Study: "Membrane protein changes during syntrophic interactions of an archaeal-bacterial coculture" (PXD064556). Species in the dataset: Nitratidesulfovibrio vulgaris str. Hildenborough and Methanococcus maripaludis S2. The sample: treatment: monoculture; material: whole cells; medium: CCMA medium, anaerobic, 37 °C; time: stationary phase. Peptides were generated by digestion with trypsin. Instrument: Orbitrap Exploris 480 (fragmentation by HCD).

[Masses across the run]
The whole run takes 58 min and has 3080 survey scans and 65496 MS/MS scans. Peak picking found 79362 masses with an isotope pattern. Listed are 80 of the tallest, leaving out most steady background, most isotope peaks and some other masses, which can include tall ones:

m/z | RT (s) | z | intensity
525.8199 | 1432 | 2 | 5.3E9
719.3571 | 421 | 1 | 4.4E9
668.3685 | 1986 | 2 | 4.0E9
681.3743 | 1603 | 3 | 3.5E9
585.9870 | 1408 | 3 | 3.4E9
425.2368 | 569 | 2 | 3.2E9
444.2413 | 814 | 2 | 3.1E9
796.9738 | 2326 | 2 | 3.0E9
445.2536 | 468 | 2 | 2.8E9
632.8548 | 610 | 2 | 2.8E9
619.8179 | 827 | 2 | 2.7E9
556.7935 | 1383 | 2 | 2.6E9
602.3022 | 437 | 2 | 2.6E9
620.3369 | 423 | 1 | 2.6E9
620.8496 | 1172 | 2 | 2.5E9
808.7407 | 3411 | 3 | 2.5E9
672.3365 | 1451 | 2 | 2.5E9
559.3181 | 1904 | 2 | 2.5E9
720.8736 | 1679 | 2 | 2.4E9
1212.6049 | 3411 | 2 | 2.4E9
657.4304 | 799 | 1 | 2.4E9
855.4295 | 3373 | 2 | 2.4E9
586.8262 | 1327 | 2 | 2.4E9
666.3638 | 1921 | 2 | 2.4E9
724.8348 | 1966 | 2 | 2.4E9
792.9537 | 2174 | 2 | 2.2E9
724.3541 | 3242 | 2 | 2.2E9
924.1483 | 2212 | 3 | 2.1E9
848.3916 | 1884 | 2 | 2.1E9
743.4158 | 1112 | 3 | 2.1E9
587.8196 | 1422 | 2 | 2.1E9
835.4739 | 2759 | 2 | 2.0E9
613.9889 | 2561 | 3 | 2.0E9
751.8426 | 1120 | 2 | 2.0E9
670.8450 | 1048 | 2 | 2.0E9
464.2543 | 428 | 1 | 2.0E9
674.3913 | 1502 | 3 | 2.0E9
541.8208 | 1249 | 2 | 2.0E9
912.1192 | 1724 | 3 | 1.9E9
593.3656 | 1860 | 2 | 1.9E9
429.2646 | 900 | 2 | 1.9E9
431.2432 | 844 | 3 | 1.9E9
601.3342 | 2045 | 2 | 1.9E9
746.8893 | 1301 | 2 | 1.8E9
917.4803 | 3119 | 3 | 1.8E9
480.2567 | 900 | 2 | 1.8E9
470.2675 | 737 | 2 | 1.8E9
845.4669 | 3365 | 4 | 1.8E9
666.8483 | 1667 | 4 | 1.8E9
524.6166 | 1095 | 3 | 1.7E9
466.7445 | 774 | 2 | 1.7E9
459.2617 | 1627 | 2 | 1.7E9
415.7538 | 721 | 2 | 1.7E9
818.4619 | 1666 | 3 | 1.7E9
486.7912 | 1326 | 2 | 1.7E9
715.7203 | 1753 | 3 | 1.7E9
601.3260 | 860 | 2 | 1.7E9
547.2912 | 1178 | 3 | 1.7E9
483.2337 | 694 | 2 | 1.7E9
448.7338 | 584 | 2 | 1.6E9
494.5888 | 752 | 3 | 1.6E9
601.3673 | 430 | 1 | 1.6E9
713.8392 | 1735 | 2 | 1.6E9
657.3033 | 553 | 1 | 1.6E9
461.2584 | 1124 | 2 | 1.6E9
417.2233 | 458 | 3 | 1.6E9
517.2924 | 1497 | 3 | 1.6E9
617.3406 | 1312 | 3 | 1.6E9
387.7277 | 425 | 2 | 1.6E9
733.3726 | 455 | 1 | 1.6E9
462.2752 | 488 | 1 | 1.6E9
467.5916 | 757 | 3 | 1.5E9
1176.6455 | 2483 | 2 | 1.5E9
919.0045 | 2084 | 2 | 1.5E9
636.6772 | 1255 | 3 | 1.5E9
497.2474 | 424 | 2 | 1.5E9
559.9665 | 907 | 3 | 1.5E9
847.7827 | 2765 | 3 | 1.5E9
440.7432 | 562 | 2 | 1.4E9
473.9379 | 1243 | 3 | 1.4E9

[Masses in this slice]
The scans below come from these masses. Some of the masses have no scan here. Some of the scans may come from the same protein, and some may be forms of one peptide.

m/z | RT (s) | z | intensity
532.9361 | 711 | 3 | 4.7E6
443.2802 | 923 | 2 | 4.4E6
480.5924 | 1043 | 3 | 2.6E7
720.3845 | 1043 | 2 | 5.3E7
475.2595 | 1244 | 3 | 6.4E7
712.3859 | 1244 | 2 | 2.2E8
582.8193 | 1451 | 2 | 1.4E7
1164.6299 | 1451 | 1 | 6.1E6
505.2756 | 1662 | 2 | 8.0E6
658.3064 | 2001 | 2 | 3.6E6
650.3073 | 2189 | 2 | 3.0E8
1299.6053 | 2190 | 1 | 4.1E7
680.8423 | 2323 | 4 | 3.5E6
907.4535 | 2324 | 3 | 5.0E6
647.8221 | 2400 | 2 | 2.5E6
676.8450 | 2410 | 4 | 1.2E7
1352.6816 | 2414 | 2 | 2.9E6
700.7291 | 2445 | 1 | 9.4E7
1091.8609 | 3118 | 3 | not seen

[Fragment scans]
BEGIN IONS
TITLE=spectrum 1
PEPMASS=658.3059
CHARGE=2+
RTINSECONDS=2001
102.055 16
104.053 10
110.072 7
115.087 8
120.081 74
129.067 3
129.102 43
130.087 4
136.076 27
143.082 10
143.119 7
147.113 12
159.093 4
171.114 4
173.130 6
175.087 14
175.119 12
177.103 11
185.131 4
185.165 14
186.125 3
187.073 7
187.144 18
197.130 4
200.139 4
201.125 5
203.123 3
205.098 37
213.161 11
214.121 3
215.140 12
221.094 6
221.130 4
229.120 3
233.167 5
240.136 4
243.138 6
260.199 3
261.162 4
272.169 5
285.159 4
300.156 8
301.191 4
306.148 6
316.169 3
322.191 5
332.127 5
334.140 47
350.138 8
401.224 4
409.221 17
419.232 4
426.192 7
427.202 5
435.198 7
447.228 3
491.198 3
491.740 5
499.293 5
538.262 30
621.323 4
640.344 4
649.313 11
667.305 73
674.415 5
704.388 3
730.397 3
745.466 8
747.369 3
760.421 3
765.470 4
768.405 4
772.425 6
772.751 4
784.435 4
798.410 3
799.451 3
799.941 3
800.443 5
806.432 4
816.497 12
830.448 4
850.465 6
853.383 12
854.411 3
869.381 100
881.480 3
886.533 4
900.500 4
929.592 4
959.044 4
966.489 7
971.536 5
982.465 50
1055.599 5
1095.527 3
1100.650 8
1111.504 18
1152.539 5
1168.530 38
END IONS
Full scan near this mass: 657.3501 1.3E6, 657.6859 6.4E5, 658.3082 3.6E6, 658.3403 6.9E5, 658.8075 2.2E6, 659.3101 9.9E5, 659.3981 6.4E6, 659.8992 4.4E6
Explained peaks:
175.119,y1+ +R
322.191,y2+ +F
409.221,y3+ +S
538.262,y4+ +E
667.305,y5+ +E
869.381,y6+ +W(+15.99)
435.198,y6++
982.465,y7+ +L
491.740,y7++
1111.504,y8+ +E
1168.530,y9+ +G
205.098,b2+ +FG
334.140,b3+ +E
447.228,b4+ +L
426.192,y6-H2O++
177.103,a2+
306.148,a3+
419.232,a4+
187.073,int GE
300.156,int GEL
332.127,int W(+15.99)E
102.055,imm. E
120.081,imm. F
159.093,imm. W
Rank 1: FGELW(+15.99)EESFR
Certainty: probable
Other candidates: none
Source protein: Acetyl-CoA C-acetyltransferase (MMP1212, Q6LXY2)

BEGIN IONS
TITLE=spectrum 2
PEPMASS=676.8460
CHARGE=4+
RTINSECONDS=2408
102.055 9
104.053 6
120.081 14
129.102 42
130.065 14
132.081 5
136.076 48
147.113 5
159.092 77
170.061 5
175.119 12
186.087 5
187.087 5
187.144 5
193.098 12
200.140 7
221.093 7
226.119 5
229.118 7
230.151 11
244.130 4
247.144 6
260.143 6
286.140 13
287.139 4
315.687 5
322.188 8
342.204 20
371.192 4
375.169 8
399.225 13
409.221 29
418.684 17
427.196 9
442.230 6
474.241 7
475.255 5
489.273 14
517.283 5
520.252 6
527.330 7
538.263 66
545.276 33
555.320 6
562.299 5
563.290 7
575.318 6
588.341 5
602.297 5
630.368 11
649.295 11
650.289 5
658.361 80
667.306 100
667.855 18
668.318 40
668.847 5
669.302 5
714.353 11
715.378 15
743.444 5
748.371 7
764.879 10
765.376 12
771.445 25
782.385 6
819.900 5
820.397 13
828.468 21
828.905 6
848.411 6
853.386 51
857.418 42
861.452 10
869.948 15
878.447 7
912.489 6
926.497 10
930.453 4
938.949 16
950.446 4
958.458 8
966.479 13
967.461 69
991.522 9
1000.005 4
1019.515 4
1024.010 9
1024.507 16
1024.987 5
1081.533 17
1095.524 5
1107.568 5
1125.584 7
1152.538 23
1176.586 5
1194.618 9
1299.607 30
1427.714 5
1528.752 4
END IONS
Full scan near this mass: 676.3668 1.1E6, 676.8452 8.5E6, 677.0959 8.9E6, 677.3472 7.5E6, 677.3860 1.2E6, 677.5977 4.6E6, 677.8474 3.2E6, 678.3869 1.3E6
Compared with scan 1, the neutral mass is about 1388.76 Da heavier. Shared peaks include that scan's y1+, y2+, y3+, y4+ and y5+.
Explained peaks:
175.119,y1+ +R
322.188,y2+ +F
409.221,y3+ +S
538.263,y4+ +E
667.306,y5+ +E
853.386,y6+ +W
427.196,y6++
966.479,y7+ +L
1095.524,y8+ +E
1152.538,y9+ +G
1299.607,y10+ +F
1427.714,y11+ +K
714.353,y11++
1528.752,y12+ +T
764.879,y12++
828.905,y13++ +Q
857.418,y14++ +G
938.949,y15++ +Y
967.461,y16++ +G
1024.010,y17++ +I
260.143,b2+ +MK
375.169,b3+ +D
474.241,b4+ +V
545.276,b5+ +A
658.361,b6+ +I
771.445,b7+ +I
828.468,b8+ +G
991.522,b9+ +Y
869.948,b16++
926.497,b17++ +L
1019.515,b18++ +W
520.252,y4-H2O+
649.295,y5-H2O+
650.289,y5-NH3+
418.684,y6-NH3++
819.900,y13-H2O++
820.397,y13-NH3++
848.411,y14-H2O++
958.458,y16-H2O++
517.283,a5+
630.368,a6+
186.087,int GQ
193.098,int GY-CO
221.093,int GY
230.151,int TK
244.130,int KD
286.140,int DVA
399.225,int DVAI
102.055,imm. E
104.053,imm. M
120.081,imm. F
136.076,imm. Y
159.092,imm. W
765.376,y12++ iso1
1024.507,y17++ iso1
Rank 1: MKDVAIIGYGQTKFGELWEESFR
Certainty: confident
Other candidates: none
Source protein: Acetyl-CoA C-acetyltransferase (MMP1212, Q6LXY2)

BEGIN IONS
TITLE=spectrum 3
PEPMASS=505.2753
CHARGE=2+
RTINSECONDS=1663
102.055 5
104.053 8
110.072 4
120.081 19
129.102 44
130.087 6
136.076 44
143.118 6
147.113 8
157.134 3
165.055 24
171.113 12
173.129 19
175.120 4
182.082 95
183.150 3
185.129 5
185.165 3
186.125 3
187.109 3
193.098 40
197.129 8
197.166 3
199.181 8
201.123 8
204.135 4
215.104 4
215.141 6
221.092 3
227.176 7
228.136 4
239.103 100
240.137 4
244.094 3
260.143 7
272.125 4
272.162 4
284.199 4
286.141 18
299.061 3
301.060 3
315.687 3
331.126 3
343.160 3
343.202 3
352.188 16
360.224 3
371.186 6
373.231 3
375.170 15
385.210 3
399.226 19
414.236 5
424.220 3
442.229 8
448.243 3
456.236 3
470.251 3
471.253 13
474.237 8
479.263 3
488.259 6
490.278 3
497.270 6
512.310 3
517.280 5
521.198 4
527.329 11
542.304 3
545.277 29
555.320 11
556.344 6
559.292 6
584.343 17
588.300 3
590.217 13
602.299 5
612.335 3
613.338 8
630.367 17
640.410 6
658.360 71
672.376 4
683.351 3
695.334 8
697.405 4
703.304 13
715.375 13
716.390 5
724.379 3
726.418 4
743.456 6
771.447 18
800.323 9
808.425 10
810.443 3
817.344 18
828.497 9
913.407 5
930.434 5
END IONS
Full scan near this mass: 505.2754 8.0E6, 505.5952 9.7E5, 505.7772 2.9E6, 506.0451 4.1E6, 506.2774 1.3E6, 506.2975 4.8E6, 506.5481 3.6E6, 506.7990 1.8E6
Against scan 2, the neutral mass is about 1694.82 Da lighter. Shared peaks include scan 2's b2+, b3+, b4+, b5+, b6+ and b7+.
Explained peaks:
182.082,y1+ +Y
239.103,y2+ +G
352.188,y3+ +I
260.143,b2+ +MK
375.170,b3+ +D
474.237,b4+ +V
545.277,b5+ +A
658.360,b6+ +I
771.447,b7+ +I
221.092,y2-H2O+
517.280,a5+
630.367,a6+
284.199,int VAI
286.141,int DVA
399.226,int DVAI
414.236,int KDVA
104.053,imm. M
136.076,imm. Y
Rank 1: MKDVAIIGY
Certainty: confident
Other candidates: none
Source protein: Acetyl-CoA C-acetyltransferase (MMP1212, Q6LXY2)

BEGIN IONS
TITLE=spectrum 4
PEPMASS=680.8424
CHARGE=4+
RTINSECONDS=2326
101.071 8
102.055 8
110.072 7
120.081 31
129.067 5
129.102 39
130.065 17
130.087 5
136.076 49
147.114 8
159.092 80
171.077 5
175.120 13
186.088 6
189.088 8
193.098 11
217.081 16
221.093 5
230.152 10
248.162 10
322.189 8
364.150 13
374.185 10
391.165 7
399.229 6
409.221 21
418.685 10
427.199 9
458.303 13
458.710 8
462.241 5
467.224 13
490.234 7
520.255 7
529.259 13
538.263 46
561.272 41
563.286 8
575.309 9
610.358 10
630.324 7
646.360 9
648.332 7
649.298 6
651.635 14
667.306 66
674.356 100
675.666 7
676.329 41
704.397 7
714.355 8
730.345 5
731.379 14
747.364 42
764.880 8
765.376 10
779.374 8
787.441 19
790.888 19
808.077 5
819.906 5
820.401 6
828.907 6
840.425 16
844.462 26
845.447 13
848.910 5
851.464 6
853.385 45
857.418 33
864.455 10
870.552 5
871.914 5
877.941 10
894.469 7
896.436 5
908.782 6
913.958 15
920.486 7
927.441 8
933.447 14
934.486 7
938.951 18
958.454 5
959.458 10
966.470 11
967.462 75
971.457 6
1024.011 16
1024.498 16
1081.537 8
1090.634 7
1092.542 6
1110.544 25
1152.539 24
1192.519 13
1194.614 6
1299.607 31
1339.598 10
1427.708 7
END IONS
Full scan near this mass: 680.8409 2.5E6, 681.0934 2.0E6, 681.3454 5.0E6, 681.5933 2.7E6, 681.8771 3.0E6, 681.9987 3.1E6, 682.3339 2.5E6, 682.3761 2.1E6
Against scan 2, the neutral mass is about 15.99 Da heavier. Recurring here: scan 2's y11+, y11++, y12++, y13++, y14++, y15++, y16++ and y17++. Shifted by that mass: that scan's b3+ to 391.165, b4+ to 490.234, b5+ to 561.272, b6+ to 674.356, b7+ to 787.441.
Explained peaks:
175.120,y1+ +R
322.189,y2+ +F
409.221,y3+ +S
538.263,y4+ +E
667.306,y5+ +E
853.385,y6+ +W
427.199,y6++
966.470,y7+ +L
1152.539,y9+ +GE
1299.607,y10+ +F
1427.708,y11+ +K
714.355,y11++
764.880,y12++ +T
828.907,y13++ +Q
857.418,y14++ +G
938.951,y15++ +Y
967.462,y16++ +G
1024.011,y17++ +I
391.165,b3+ +M(+15.99)KD
490.234,b4+ +V
561.272,b5+ +A
674.356,b6+ +I
787.441,b7+ +I
844.462,b8+ +G
877.941,b16++
934.486,b17++ +L
520.255,y4-H2O+
649.298,y5-H2O+
418.685,y6-NH3++
819.906,y13-H2O++
820.401,y13-NH3++
848.910,y14-NH3++
958.454,y16-H2O++
610.358,b6-CH4SO+
462.241,a4+
646.360,a6+
186.088,int GQ
189.088,int ES-CO
193.098,int GY-CO
217.081,int ES
221.093,int GY
230.152,int TK
364.150,int ESF
101.071,imm. Q
102.055,imm. E
120.081,imm. F
136.076,imm. Y
159.092,imm. W
765.376,y12++ iso1
Rank 1: M(+15.99)KDVAIIGYGQTKFGELWEESFR
Certainty: confident
Other candidates: none
Source protein: Acetyl-CoA C-acetyltransferase (MMP1212, Q6LXY2)

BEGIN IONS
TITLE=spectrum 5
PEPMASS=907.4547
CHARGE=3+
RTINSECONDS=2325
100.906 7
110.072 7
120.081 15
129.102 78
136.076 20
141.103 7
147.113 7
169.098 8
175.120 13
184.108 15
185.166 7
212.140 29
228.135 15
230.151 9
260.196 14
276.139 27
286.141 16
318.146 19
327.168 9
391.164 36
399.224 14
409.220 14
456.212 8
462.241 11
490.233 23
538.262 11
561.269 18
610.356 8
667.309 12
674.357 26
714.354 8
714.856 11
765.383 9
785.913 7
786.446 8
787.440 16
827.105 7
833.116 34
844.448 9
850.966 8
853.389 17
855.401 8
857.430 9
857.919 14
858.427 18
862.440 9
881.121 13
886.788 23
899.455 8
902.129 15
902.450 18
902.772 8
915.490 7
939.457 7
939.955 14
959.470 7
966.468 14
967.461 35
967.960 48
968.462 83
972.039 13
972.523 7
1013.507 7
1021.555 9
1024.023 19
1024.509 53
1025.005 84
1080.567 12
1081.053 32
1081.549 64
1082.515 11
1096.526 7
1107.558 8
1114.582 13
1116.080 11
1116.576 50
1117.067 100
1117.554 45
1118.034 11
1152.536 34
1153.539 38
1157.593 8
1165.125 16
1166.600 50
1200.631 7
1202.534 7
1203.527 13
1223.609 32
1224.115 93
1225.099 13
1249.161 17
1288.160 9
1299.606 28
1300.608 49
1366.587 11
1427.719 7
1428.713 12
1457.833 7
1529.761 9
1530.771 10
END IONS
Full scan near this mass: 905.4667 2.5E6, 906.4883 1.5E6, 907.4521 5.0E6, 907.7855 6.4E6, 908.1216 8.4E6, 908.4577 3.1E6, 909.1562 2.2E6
The same neutral mass as scan 4, in a different charge state and at about the same time. The peaks in common include that scan's y6+, y7+, y9+, y10+, y11+, y11++, y14++ and y16++.
Explained peaks:
175.120,y1+ +R
409.220,y3+ +SF
538.262,y4+ +E
667.309,y5+ +E
853.389,y6+ +W
966.468,y7+ +L
1152.536,y9+ +GE
1299.606,y10+ +F
1427.719,y11+ +K
714.354,y11++
857.430,y14++ +GQT
967.461,y16++ +GY
1116.080,y19++ +AII
276.139,b2+ +M(+15.99)K
391.164,b3+ +D
490.233,b4+ +V
561.269,b5+ +A
674.357,b6+ +I
787.440,b7+ +I
1107.558,y19-NH3++
212.140,b2-CH4SO+
327.168,b3-CH4SO+
610.356,b6-CH4SO+
462.241,a4+
286.141,int DVA
399.224,int DVAI
120.081,imm. F
136.076,imm. Y
714.856,y11++ iso1
967.960,y16++ iso1
968.462,y16++ iso2
1153.539,y9+ iso1
Rank 1: M(+15.99)KDVAIIGYGQTKFGELWEESFR
Certainty: confident
Other candidates: none
Source protein: Acetyl-CoA C-acetyltransferase (MMP1212, Q6LXY2)

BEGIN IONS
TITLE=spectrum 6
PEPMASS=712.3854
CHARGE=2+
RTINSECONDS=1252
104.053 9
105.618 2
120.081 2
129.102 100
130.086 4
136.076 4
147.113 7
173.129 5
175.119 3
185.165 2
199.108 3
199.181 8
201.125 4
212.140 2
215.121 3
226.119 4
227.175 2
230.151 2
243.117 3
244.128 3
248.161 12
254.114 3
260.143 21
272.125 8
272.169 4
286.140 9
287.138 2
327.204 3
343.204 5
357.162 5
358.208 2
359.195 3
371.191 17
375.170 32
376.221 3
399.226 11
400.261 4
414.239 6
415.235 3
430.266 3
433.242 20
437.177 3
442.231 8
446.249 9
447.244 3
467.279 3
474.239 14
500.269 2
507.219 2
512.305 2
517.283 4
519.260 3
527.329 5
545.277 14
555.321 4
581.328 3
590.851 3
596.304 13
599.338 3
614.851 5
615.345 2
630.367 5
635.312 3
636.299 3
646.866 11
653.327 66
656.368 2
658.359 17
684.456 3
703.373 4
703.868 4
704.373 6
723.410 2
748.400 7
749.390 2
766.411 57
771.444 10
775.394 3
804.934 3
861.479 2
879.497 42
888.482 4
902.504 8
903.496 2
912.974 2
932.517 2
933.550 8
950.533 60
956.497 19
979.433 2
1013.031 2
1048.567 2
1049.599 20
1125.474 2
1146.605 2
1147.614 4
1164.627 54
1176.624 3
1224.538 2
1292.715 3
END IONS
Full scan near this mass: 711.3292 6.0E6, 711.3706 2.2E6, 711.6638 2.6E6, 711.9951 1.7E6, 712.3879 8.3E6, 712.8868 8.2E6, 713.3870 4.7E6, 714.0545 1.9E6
Against scan 3, the neutral mass is about 414.22 Da heavier. Recurring here: that scan's b2+, b3+, b4+, b5+, b6+ and b7+. Moved by the same mass: that scan's y1+ to 596.304 (y5+ here), y2+ to 653.327 (y6+ here), y3+ to 766.411 (y7+ here).
Explained peaks:
147.113,y1+ +K
248.161,y2+ +T
376.221,y3+ +Q
433.242,y4+ +G
596.304,y5+ +Y
653.327,y6+ +G
766.411,y7+ +I
879.497,y8+ +I
950.533,y9+ +A
1049.599,y10+ +V
1164.627,y11+ +D
1292.715,y12+ +K
646.866,y12++
260.143,b2+ +MK
375.170,b3+ +D
474.239,b4+ +V
545.277,b5+ +A
658.359,b6+ +I
771.444,b7+ +I
129.102,y1-H2O+
130.086,y1-NH3+
230.151,y2-H2O+
358.208,y3-H2O+
359.195,y3-NH3+
415.235,y4-H2O+
635.312,y6-H2O+
636.299,y6-NH3+
748.400,y7-H2O+
749.390,y7-NH3+
861.479,y8-H2O+
932.517,y9-H2O+
243.117,b2-NH3+
357.162,b3-H2O+
517.283,a5+
630.367,a6+
703.868,precursor-NH3++
199.181,int II-CO
227.175,int II
244.128,int KD
286.140,int DVA
287.138,int GQT
399.226,int DVAI
104.053,imm. M
136.076,imm. Y
704.373,precursor-NH3++ iso1
Rank 1: MKDVAIIGYGQTK
Certainty: confident
Other candidates: none
Source protein: Acetyl-CoA C-acetyltransferase (MMP1212, Q6LXY2)

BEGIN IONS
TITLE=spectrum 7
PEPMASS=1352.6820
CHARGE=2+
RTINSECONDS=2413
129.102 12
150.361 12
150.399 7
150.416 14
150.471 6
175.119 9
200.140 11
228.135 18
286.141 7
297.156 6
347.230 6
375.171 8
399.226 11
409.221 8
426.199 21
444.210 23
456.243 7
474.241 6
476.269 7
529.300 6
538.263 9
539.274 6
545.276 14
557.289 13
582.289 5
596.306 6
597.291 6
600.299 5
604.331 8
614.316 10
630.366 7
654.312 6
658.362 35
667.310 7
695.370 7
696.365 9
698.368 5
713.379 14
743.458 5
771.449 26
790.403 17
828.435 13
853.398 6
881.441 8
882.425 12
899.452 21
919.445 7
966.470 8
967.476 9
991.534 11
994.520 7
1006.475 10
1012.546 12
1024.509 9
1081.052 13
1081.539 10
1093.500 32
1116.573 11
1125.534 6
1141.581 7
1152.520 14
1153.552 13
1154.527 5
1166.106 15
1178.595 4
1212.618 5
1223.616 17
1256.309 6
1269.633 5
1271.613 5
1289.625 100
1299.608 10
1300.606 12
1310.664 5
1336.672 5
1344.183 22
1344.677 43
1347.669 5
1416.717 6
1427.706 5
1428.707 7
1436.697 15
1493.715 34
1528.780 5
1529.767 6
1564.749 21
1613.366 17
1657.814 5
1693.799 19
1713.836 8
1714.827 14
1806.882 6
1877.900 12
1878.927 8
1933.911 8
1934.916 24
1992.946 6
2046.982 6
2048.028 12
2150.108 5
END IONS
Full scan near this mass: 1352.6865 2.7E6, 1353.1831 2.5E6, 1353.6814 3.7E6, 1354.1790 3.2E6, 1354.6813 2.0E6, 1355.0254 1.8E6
Same neutral mass as scan 2, in a different charge state and at about the same time. The peaks in common include that scan's y4+, y5+, y6+, y7+, y9+, y10+, y11+ and y16++.
Explained peaks:
175.119,y1+ +R
409.221,y3+ +SF
538.263,y4+ +E
667.310,y5+ +E
853.398,y6+ +W
966.470,y7+ +L
1152.520,y9+ +GE
1299.608,y10+ +F
1427.706,y11+ +K
1713.836,y14+ +GQT
1933.911,y16+ +GY
967.476,y16++
2046.982,y17+ +I
375.171,b3+ +MKD
474.241,b4+ +V
545.276,b5+ +A
658.362,b6+ +I
771.449,b7+ +I
991.534,b9+ +GY
630.366,a6+
1344.183,precursor-NH3++
1300.606,y10+ iso1
1344.677,precursor-NH3++ iso1
1428.707,y11+ iso1
1714.827,y14+ iso1
Rank 1: MKDVAIIGYGQTKFGELWEESFR
Certainty: confident
Other candidates: none
Source protein: Acetyl-CoA C-acetyltransferase (MMP1212, Q6LXY2)

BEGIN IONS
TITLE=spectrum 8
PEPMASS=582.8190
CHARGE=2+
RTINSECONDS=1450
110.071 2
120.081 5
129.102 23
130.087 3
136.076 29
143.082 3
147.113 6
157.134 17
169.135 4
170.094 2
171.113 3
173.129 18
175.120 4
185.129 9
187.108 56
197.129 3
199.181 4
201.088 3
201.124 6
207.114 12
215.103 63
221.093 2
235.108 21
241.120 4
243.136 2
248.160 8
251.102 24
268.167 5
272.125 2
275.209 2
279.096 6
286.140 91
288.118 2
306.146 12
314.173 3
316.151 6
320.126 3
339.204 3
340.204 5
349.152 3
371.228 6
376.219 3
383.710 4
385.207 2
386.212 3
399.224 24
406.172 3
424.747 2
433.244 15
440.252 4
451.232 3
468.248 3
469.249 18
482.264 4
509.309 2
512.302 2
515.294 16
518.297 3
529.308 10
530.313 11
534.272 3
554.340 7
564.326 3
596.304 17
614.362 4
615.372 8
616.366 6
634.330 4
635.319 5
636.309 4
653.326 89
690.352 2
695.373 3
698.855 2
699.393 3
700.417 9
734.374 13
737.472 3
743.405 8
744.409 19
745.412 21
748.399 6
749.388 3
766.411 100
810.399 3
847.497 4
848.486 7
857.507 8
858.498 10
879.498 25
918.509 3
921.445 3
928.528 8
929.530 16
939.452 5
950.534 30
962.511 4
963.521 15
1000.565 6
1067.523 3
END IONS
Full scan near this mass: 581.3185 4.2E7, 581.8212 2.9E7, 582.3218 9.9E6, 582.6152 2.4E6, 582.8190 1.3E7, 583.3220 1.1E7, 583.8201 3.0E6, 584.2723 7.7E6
Against scan 6, the neutral mass is about 259.13 Da lighter. The peaks in common include that scan's y2+, y3+, y4+, y5+, y6+, y7+, y8+ and y9+. Shifted by that mass: that scan's b4+ to 215.103 (b2+ here), b5+ to 286.140 (b3+ here), b6+ to 399.224 (b4+ here), b7+ to 512.302 (b5+ here).
Explained peaks:
147.113,y1+ +K
248.160,y2+ +T
376.219,y3+ +Q
433.244,y4+ +G
596.304,y5+ +Y
653.326,y6+ +G
766.411,y7+ +I
383.710,y7++
879.498,y8+ +I
440.252,y8++
950.534,y9+ +A
215.103,b2+ +DV
286.140,b3+ +A
399.224,b4+ +I
512.302,b5+ +I
129.102,y1-H2O+
130.087,y1-NH3+
635.319,y6-H2O+
748.399,y7-H2O+
749.388,y7-NH3+
187.108,a2+
371.228,a4+
157.134,int AI-CO
171.113,int VA
185.129,int AI
221.093,int GY
349.152,int YGQ
406.172,int GYGQ
136.076,imm. Y
Rank 1: DVAIIGYGQTK
Certainty: confident
Other candidates: none
Source protein: Acetyl-CoA C-acetyltransferase (MMP1212, Q6LXY2)
Probable second peptide in the scan: YAAIEVPSGVR (2+, m/z 581.32): y1+ 175.120, b2+ 235.108, b3+ 306.146, y5+ 515.294, y6+ 614.362, y7+ 743.405

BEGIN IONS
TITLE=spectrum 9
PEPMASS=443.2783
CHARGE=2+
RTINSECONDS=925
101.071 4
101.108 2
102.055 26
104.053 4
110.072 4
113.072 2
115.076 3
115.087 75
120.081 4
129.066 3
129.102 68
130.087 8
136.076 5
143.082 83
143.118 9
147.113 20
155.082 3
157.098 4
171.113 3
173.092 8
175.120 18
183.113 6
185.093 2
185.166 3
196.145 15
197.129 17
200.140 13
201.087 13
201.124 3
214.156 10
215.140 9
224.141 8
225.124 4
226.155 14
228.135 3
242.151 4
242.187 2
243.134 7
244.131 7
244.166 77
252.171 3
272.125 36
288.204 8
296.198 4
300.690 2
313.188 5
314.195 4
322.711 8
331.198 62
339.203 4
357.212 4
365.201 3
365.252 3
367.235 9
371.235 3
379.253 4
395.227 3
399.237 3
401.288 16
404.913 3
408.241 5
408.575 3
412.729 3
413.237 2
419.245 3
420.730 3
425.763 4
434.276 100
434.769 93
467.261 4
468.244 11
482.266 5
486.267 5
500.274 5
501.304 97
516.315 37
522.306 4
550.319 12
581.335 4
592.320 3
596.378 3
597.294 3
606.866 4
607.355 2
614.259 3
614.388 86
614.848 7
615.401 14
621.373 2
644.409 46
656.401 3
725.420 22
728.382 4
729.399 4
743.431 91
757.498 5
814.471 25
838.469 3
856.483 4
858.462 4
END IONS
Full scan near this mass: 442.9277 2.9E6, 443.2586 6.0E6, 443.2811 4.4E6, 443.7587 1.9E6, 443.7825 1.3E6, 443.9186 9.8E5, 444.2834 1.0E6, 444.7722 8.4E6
Explained peaks:
175.120,y1+ +R
288.204,y2+ +I
401.288,y3+ +I
516.315,y4+ +D
644.409,y5+ +K
322.711,y5++
757.498,y6+ +L
379.253,y6++
242.151,b2+ +QL
314.195,y5-NH3++
224.141,b2-H2O+
225.124,b2-NH3+
467.261,b4-H2O+
468.244,b4-NH3+
581.335,b5-NH3+
101.071,a1+
214.156,a2+
434.276,precursor-H2O++
434.769,precursor-NH3++
357.212,int LKD
101.108,imm. K
Rank 1: QLKDIIR
Certainty: probable
Other candidates: none
Source protein: Nitroreductase family (rdxA, Q6LX01)
Probable second peptide in the scan: AAELGISPK (2+, m/z 443.26): b2+ 143.082, y1+ 147.113, y2+ 244.166, b3+ 272.125, y3+ 331.198, y5+ 501.304, y6+ 614.388, y7+ 743.431, y8+ 814.471

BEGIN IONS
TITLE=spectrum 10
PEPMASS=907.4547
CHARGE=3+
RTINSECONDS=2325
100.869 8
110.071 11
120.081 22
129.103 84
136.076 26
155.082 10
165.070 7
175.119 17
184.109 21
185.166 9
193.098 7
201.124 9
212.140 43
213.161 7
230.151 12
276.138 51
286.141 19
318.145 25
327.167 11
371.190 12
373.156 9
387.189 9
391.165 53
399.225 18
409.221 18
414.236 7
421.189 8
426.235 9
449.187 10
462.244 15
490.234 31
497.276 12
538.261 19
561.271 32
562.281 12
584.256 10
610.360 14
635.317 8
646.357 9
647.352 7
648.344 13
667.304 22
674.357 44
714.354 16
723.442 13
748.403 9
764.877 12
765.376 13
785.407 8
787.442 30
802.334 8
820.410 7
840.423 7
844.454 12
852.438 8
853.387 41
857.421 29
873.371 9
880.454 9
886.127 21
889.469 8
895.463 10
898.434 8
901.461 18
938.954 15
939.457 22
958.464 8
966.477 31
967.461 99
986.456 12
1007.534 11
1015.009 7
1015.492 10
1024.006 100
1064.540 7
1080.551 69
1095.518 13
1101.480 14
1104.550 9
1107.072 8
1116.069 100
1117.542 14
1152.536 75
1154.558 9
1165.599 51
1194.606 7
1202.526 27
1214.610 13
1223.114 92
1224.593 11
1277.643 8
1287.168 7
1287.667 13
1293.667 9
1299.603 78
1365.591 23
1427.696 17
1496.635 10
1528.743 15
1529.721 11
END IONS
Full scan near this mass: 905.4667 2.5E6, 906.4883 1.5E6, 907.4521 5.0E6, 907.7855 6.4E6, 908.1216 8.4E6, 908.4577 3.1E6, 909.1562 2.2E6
The same precursor as scan 5 and at about the same time. The peaks in common include that scan's y7+, y9+, y10+, y11+, y11++, y14++, y16++ and y19++.
Explained peaks:
175.119,y1+ +R
409.221,y3+ +SF
538.261,y4+ +E
667.304,y5+ +E
853.387,y6+ +W
966.477,y7+ +L
1095.518,y8+ +E
1152.536,y9+ +G
1299.603,y10+ +F
1427.696,y11+ +K
714.354,y11++
1528.743,y12+ +T
764.877,y12++
857.421,y14++ +GQ
938.954,y15++ +Y
967.461,y16++ +G
1024.006,y17++ +I
1080.551,y18++ +I
1116.069,y19++ +A
1165.599,y20++ +V
1223.114,y21++ +D
1287.168,y22++ +K
276.138,b2+ +M(+15.99)K
391.165,b3+ +D
490.234,b4+ +V
561.271,b5+ +A
674.357,b6+ +I
787.442,b7+ +I
844.454,b8+ +G
1007.534,b9+ +Y
1064.540,b10+ +G
1293.667,b12+ +QT
958.464,y16-H2O++
1015.009,y17-H2O++
1015.492,y17-NH3++
1107.072,y19-H2O++
1214.610,y21-NH3++
212.140,b2-CH4SO+
327.167,b3-CH4SO+
373.156,b3-H2O+
426.235,b4-CH4SO+
497.276,b5-CH4SO+
610.360,b6-CH4SO+
723.442,b7-CH4SO+
646.357,a6+
886.127,precursor-CH4SO+++
901.461,precursor-H2O+++
230.151,int TK
286.141,int DVA
399.225,int DVAI
414.236,int KDVA
120.081,imm. F
136.076,imm. Y
765.376,y12++ iso1
939.457,y15++ iso1
1287.667,y22++ iso1
Rank 1: M(+15.99)KDVAIIGYGQTKFGELWEESFR
Certainty: confident
Other candidates: none
Source protein: Acetyl-CoA C-acetyltransferase (MMP1212, Q6LXY2)

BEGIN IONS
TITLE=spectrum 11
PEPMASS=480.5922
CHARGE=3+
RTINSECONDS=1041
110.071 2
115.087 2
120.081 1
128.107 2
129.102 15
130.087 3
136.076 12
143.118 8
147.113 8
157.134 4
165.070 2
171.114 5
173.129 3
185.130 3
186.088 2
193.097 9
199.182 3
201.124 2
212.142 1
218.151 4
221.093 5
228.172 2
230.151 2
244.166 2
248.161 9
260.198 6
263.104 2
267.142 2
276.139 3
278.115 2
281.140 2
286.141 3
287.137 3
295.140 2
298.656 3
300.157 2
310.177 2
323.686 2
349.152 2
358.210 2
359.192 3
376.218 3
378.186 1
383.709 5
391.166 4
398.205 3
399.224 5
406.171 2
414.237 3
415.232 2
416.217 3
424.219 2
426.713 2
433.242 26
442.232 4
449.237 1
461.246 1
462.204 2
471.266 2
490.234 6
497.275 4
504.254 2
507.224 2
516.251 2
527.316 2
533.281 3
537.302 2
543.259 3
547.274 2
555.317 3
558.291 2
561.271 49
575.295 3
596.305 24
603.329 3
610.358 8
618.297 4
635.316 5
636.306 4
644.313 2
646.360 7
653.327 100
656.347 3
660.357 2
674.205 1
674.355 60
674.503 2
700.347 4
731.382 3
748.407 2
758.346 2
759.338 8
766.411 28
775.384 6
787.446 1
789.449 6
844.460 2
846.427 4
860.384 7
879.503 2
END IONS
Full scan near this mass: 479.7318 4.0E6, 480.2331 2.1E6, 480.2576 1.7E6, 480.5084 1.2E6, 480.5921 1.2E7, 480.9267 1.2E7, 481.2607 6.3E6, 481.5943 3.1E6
Against scan 6, the neutral mass is about 16.00 Da heavier. Shared peaks include that scan's y1+, y2+, y3+, y4+, y5+, y6+, y7+ and y8+. Shifted by that mass: scan 6's b2+ to 276.139, b3+ to 391.166, b4+ to 490.234, b5+ to 561.271, b6+ to 674.355.
Explained peaks:
147.113,y1+ +K
248.161,y2+ +T
376.218,y3+ +Q
433.242,y4+ +G
596.305,y5+ +Y
298.656,y5++
653.327,y6+ +G
766.411,y7+ +I
383.709,y7++
879.503,y8+ +I
276.139,b2+ +M(+15.99)K
391.166,b3+ +D
490.234,b4+ +V
561.271,b5+ +A
281.140,b5++
674.355,b6+ +I
787.446,b7+ +I
844.460,b8+ +G
129.102,y1-H2O+
130.087,y1-NH3+
230.151,y2-H2O+
358.210,y3-H2O+
359.192,y3-NH3+
415.232,y4-H2O+
416.217,y4-NH3+
635.316,y6-H2O+
636.306,y6-NH3+
748.407,y7-H2O+
497.275,b5-CH4SO+
543.259,b5-H2O+
610.358,b6-CH4SO+
656.347,b6-H2O+
646.360,a6+
143.118,int VA-CO
157.134,int AI-CO
171.114,int VA
185.130,int AI
186.088,int GQ
193.097,int GY-CO
221.093,int GY
278.115,int GYG
286.141,int DVA
287.137,int GQT
349.152,int YGQ
399.224,int DVAI
406.171,int GYGQ
414.237,int KDVA
136.076,imm. Y
Rank 1: M(+15.99)KDVAIIGYGQTK
Certainty: confident
Other candidates: none
Source protein: Acetyl-CoA C-acetyltransferase (MMP1212, Q6LXY2)

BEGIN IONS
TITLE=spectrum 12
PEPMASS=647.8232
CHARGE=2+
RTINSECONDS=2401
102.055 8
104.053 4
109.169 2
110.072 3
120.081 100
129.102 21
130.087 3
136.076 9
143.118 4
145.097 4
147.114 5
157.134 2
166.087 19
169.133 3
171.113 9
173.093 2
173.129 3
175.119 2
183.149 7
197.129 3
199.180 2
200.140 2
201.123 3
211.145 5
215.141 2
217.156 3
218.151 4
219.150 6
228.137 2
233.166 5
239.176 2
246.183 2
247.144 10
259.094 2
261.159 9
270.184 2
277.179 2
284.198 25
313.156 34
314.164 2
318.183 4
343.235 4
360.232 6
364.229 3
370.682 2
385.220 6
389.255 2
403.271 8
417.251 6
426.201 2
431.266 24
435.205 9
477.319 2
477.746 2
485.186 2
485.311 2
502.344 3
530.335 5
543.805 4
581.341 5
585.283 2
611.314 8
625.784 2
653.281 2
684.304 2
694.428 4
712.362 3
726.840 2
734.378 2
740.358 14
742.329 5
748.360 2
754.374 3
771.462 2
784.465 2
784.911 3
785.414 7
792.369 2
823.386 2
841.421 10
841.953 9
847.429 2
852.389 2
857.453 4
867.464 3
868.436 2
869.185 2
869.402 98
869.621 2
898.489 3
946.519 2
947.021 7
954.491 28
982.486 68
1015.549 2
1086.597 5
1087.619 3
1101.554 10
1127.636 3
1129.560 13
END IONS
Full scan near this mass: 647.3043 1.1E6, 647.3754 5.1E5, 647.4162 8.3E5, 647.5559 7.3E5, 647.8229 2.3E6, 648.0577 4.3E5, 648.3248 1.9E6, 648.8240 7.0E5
Explained peaks:
166.087,y1+ +F
313.156,y2+ +F
385.220,b3+ +DRL
611.314,b5+ +PE
740.358,b6+ +E
370.682,b6++
869.402,b7+ +E
435.205,b7++
982.486,b8+ +I
1129.560,b9+ +F
426.201,b7-H2O++
712.362,a6+
954.491,a8+
1101.554,a9+
183.149,int LP-CO
211.145,int LP
233.166,int IF-CO
259.094,int EE
261.159,int IF
485.186,int PEEE
102.055,imm. E
120.081,imm. F
Rank 1: DRLPEEEIFF
Certainty: confident
Other candidates: none
Source protein: Nitroreductase family (rdxA, Q6LX01)

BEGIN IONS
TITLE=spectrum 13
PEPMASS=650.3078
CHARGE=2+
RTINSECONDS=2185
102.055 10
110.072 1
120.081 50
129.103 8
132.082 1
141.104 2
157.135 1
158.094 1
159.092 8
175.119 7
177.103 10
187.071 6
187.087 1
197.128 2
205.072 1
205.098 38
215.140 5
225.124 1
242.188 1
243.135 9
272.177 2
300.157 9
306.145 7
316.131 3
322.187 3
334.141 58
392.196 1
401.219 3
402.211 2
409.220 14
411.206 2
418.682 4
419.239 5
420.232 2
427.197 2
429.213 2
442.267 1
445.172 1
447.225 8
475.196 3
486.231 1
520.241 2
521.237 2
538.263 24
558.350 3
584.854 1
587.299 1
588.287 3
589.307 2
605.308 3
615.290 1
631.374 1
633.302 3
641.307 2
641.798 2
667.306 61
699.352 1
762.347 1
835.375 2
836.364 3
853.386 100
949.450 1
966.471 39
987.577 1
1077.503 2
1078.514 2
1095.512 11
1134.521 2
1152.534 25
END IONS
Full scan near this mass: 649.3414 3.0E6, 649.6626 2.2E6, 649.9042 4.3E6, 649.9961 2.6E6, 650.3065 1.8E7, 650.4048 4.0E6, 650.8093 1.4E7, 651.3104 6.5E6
Against scan 1, this peptide measures about 16.00 Da lighter. The peaks in common include that scan's b2+, b3+, b4+, y1+, y2+, y3+, y4+ and y5+. Shifted by that mass, divided by the ion's charge: that scan's y6+ to 853.386, y6++ to 427.197, y7+ to 966.471, y8+ to 1095.512, y9+ to 1152.534.
Explained peaks:
175.119,y1+ +R
322.187,y2+ +F
409.220,y3+ +S
538.263,y4+ +E
667.306,y5+ +E
853.386,y6+ +W
427.197,y6++
966.471,y7+ +L
1095.512,y8+ +E
1152.534,y9+ +G
205.098,b2+ +FG
334.141,b3+ +E
447.225,b4+ +L
633.302,b5+ +W
762.347,b6+ +E
158.094,y1-NH3+
392.196,y3-NH3+
521.237,y4-NH3+
835.375,y6-H2O+
836.364,y6-NH3+
418.682,y6-NH3++
949.450,y7-NH3+
1077.503,y8-H2O+
1134.521,y9-H2O+
187.087,b2-H2O+
316.131,b3-H2O+
429.213,b4-H2O+
615.290,b5-H2O+
177.103,a2+
306.145,a3+
605.308,a5+
641.307,precursor-H2O++
641.798,precursor-NH3++
187.071,int GE
215.140,int EL-CO
225.124,int EL-H2O
243.135,int EL
300.157,int GEL
445.172,int WEE
102.055,imm. E
120.081,imm. F
159.092,imm. W
1078.514,y8-H2O+ iso1
Rank 1: FGELWEESFR
Certainty: confident
Other candidates: none
Source protein: Acetyl-CoA C-acetyltransferase (MMP1212, Q6LXY2)

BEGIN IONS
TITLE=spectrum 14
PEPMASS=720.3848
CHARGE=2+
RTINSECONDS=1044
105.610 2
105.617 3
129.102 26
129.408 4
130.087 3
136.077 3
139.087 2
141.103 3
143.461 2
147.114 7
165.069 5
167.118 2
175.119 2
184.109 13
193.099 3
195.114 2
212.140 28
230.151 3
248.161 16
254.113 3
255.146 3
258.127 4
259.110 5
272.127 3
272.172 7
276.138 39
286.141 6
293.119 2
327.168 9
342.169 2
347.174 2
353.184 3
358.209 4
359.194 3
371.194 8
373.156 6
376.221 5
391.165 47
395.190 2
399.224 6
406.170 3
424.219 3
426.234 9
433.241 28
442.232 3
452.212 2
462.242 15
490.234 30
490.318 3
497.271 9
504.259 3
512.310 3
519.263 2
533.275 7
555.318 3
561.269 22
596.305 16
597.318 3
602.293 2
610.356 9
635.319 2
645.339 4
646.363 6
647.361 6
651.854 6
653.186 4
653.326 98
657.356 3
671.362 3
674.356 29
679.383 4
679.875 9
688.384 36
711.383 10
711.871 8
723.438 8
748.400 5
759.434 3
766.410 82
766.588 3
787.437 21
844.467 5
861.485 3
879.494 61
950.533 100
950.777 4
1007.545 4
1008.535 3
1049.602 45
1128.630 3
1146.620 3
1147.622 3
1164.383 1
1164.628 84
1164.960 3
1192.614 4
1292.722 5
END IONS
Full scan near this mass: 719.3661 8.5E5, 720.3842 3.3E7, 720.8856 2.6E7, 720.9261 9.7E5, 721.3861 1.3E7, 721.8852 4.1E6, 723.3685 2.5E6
The same neutral mass as scan 11, at another charge and at about the same time. Shared peaks include that scan's y1+, y2+, y3+, y4+, y5+, y6+, y7+ and y8+.
Explained peaks:
147.114,y1+ +K
248.161,y2+ +T
376.221,y3+ +Q
433.241,y4+ +G
596.305,y5+ +Y
653.326,y6+ +G
327.168,y6++
766.410,y7+ +I
879.494,y8+ +I
950.533,y9+ +A
1049.602,y10+ +V
1164.628,y11+ +D
1292.722,y12+ +K
276.138,b2+ +M(+15.99)K
391.165,b3+ +D
490.234,b4+ +V
561.269,b5+ +A
674.356,b6+ +I
787.437,b7+ +I
844.467,b8+ +G
1192.614,b11+ +YGQ
129.102,y1-H2O+
130.087,y1-NH3+
230.151,y2-H2O+
358.209,y3-H2O+
359.194,y3-NH3+
635.319,y6-H2O+
748.400,y7-H2O+
861.485,y8-H2O+
1146.620,y11-H2O+
212.140,b2-CH4SO+
258.127,b2-H2O+
259.110,b2-NH3+
373.156,b3-H2O+
426.234,b4-CH4SO+
497.271,b5-CH4SO+
610.356,b6-CH4SO+
723.438,b7-CH4SO+
462.242,a4+
533.275,a5+
646.363,a6+
688.384,precursor-CH4SO++
711.383,precursor-H2O++
711.871,precursor-NH3++
286.141,int DVA
399.224,int DVAI
406.170,int GYGQ
136.077,imm. Y
1147.622,y11-H2O+ iso1
Rank 1: M(+15.99)KDVAIIGYGQTK
Certainty: confident
Other candidates: none
Source protein: Acetyl-CoA C-acetyltransferase (MMP1212, Q6LXY2)

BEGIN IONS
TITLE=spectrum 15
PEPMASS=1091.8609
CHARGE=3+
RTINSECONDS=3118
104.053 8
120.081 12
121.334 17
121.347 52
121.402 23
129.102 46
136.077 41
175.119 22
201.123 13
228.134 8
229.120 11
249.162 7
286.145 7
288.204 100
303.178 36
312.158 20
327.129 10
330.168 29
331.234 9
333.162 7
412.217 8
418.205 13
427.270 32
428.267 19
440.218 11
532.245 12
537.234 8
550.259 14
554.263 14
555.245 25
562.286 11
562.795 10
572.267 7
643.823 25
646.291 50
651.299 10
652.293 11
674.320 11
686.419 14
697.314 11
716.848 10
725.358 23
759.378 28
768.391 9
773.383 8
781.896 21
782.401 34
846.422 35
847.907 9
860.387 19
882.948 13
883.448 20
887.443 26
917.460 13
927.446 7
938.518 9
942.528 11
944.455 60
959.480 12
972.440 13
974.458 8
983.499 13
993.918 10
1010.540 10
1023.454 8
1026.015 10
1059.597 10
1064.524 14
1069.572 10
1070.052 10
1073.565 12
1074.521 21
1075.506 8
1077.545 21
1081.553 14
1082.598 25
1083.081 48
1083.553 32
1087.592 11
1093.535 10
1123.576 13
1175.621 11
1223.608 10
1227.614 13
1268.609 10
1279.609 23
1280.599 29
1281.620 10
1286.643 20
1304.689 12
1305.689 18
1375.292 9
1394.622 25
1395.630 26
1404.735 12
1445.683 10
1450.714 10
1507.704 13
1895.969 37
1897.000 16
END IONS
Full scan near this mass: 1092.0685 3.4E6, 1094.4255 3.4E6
Explained peaks:
175.119,y1+ +R
303.178,y2+ +Q
418.205,y3+ +D
532.245,y4+ +N
646.291,y5+ +N
759.378,y6+ +I
887.443,y7+ +Q
944.455,y8+ +G
1279.609,y11+ +GMF
1394.622,y12+ +D
1507.704,y13+ +L
427.270,b4+
782.401,b7+ +PEE
1123.576,b10+ +NIN
562.286,b10++
1286.643,b11+ +Y
643.823,b11++
725.358,b12++ +Y
781.896,b13++ +L
882.948,b15++ +MA
927.446,y8-NH3+
440.218,b8-NH3++
1268.609,b11-H2O+
716.848,b12-NH3++
773.383,b13-NH3++
554.263,int INYY
697.314,int PEENIN
104.053,imm. M
120.081,imm. F
136.077,imm. Y
883.448,b15++ iso1
1395.630,y12+ iso1
Rank 1: KANIPEENINYYLMALDGMFGQINNDQR selected as M+2
Certainty: confident
Other candidates: none
Source protein: Nitroreductase family (rdxA, Q6LX01)

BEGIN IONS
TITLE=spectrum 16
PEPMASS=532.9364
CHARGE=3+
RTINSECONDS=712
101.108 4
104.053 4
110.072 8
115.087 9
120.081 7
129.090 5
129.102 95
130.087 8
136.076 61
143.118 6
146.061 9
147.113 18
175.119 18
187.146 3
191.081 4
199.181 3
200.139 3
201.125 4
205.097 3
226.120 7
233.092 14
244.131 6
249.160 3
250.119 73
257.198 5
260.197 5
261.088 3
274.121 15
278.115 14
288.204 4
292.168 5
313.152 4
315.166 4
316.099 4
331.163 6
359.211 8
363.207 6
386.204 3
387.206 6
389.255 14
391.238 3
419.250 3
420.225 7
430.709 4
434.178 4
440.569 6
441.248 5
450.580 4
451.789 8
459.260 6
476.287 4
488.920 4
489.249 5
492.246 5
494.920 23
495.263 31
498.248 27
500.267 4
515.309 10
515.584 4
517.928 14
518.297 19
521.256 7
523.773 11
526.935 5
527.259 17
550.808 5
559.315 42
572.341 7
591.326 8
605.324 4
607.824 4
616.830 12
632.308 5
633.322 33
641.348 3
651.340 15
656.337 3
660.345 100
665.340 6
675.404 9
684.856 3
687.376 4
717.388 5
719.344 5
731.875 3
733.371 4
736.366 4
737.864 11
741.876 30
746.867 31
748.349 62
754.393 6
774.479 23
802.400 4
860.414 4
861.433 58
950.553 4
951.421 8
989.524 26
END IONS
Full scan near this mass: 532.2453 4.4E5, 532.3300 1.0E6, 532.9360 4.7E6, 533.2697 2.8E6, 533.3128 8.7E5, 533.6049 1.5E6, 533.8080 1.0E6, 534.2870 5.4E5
Explained peaks:
175.119,y1+ +R
288.204,y2+ +I
389.255,y3+ +T
518.297,y4+ +E
633.322,y5+ +D
748.349,y6+ +D
861.433,y7+ +I
989.524,y8+ +K
559.315,y9++ +K
616.830,y10++ +D
660.345,y11++ +S
440.569,y11+++
741.876,y12++ +Y
494.920,y12+++
278.115,b2+ +NY
736.366,b6+
550.808,y9-NH3++
607.824,y10-H2O++
651.340,y11-H2O++
733.371,y12-NH3++
261.088,b2-NH3+
719.344,b6-NH3+
250.119,a2+
526.935,precursor-H2O+++
527.259,precursor-NH3+++
244.131,int DK
257.198,int KK
313.152,int SDK-H2O
331.163,int SDK
459.260,int SDKK
101.108,imm. K
136.076,imm. Y
Rank 1: NYSDKKIDDETIR
Certainty: confident
Other candidates: none
Source protein: Nitroreductase family (rdxA, Q6LX01)

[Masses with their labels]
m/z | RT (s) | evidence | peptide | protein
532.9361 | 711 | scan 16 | NYSDKKIDDETIR | rdxA
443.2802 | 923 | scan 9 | QLKDIIR | rdxA
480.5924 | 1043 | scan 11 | M(+15.99)KDVAIIGYGQTK | Acetyl-CoA C-acetyltransferase (Q6LXY2)
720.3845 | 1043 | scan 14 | M(+15.99)KDVAIIGYGQTK | Acetyl-CoA C-acetyltransferase (Q6LXY2)
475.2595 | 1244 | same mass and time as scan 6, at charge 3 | MKDVAIIGYGQTK | Acetyl-CoA C-acetyltransferase (Q6LXY2)
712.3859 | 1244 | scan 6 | MKDVAIIGYGQTK | Acetyl-CoA C-acetyltransferase (Q6LXY2)
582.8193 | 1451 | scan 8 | DVAIIGYGQTK | Acetyl-CoA C-acetyltransferase (Q6LXY2)
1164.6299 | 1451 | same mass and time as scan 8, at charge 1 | DVAIIGYGQTK | Acetyl-CoA C-acetyltransferase (Q6LXY2)
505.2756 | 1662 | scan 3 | MKDVAIIGY | Acetyl-CoA C-acetyltransferase (Q6LXY2)
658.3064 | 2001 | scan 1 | FGELW(+15.99)EESFR | Acetyl-CoA C-acetyltransferase (Q6LXY2)
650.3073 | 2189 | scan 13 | FGELWEESFR | Acetyl-CoA C-acetyltransferase (Q6LXY2)
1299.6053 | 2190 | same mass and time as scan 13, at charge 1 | FGELWEESFR | Acetyl-CoA C-acetyltransferase (Q6LXY2)
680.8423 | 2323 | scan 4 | M(+15.99)KDVAIIGYGQTKFGELWEESFR | Acetyl-CoA C-acetyltransferase (Q6LXY2)
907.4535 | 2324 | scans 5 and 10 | M(+15.99)KDVAIIGYGQTKFGELWEESFR | Acetyl-CoA C-acetyltransferase (Q6LXY2)
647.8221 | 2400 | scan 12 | DRLPEEEIFF | rdxA
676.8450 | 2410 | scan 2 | MKDVAIIGYGQTKFGELWEESFR | Acetyl-CoA C-acetyltransferase (Q6LXY2)
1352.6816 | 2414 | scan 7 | MKDVAIIGYGQTKFGELWEESFR | Acetyl-CoA C-acetyltransferase (Q6LXY2)
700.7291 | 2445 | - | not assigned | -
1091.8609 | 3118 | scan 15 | KANIPEENINYYLMALDGMFGQINNDQR selected as M+2 | rdxA

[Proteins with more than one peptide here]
- Scans 1, 2, 3, 4, 5, 6, 7, 8, 10, 11, 13 and 14: 5 peptides of Acetyl-CoA C-acetyltransferase (MMP1212, Q6LXY2). These scans cover residues 1-23 of its 392 residues.
- Scans 9, 12, 15 and 16: 4 peptides of Nitroreductase family (rdxA, Q6LX01). These scans cover residues 15-34, 98-125 and 191-200 of its 200 residues.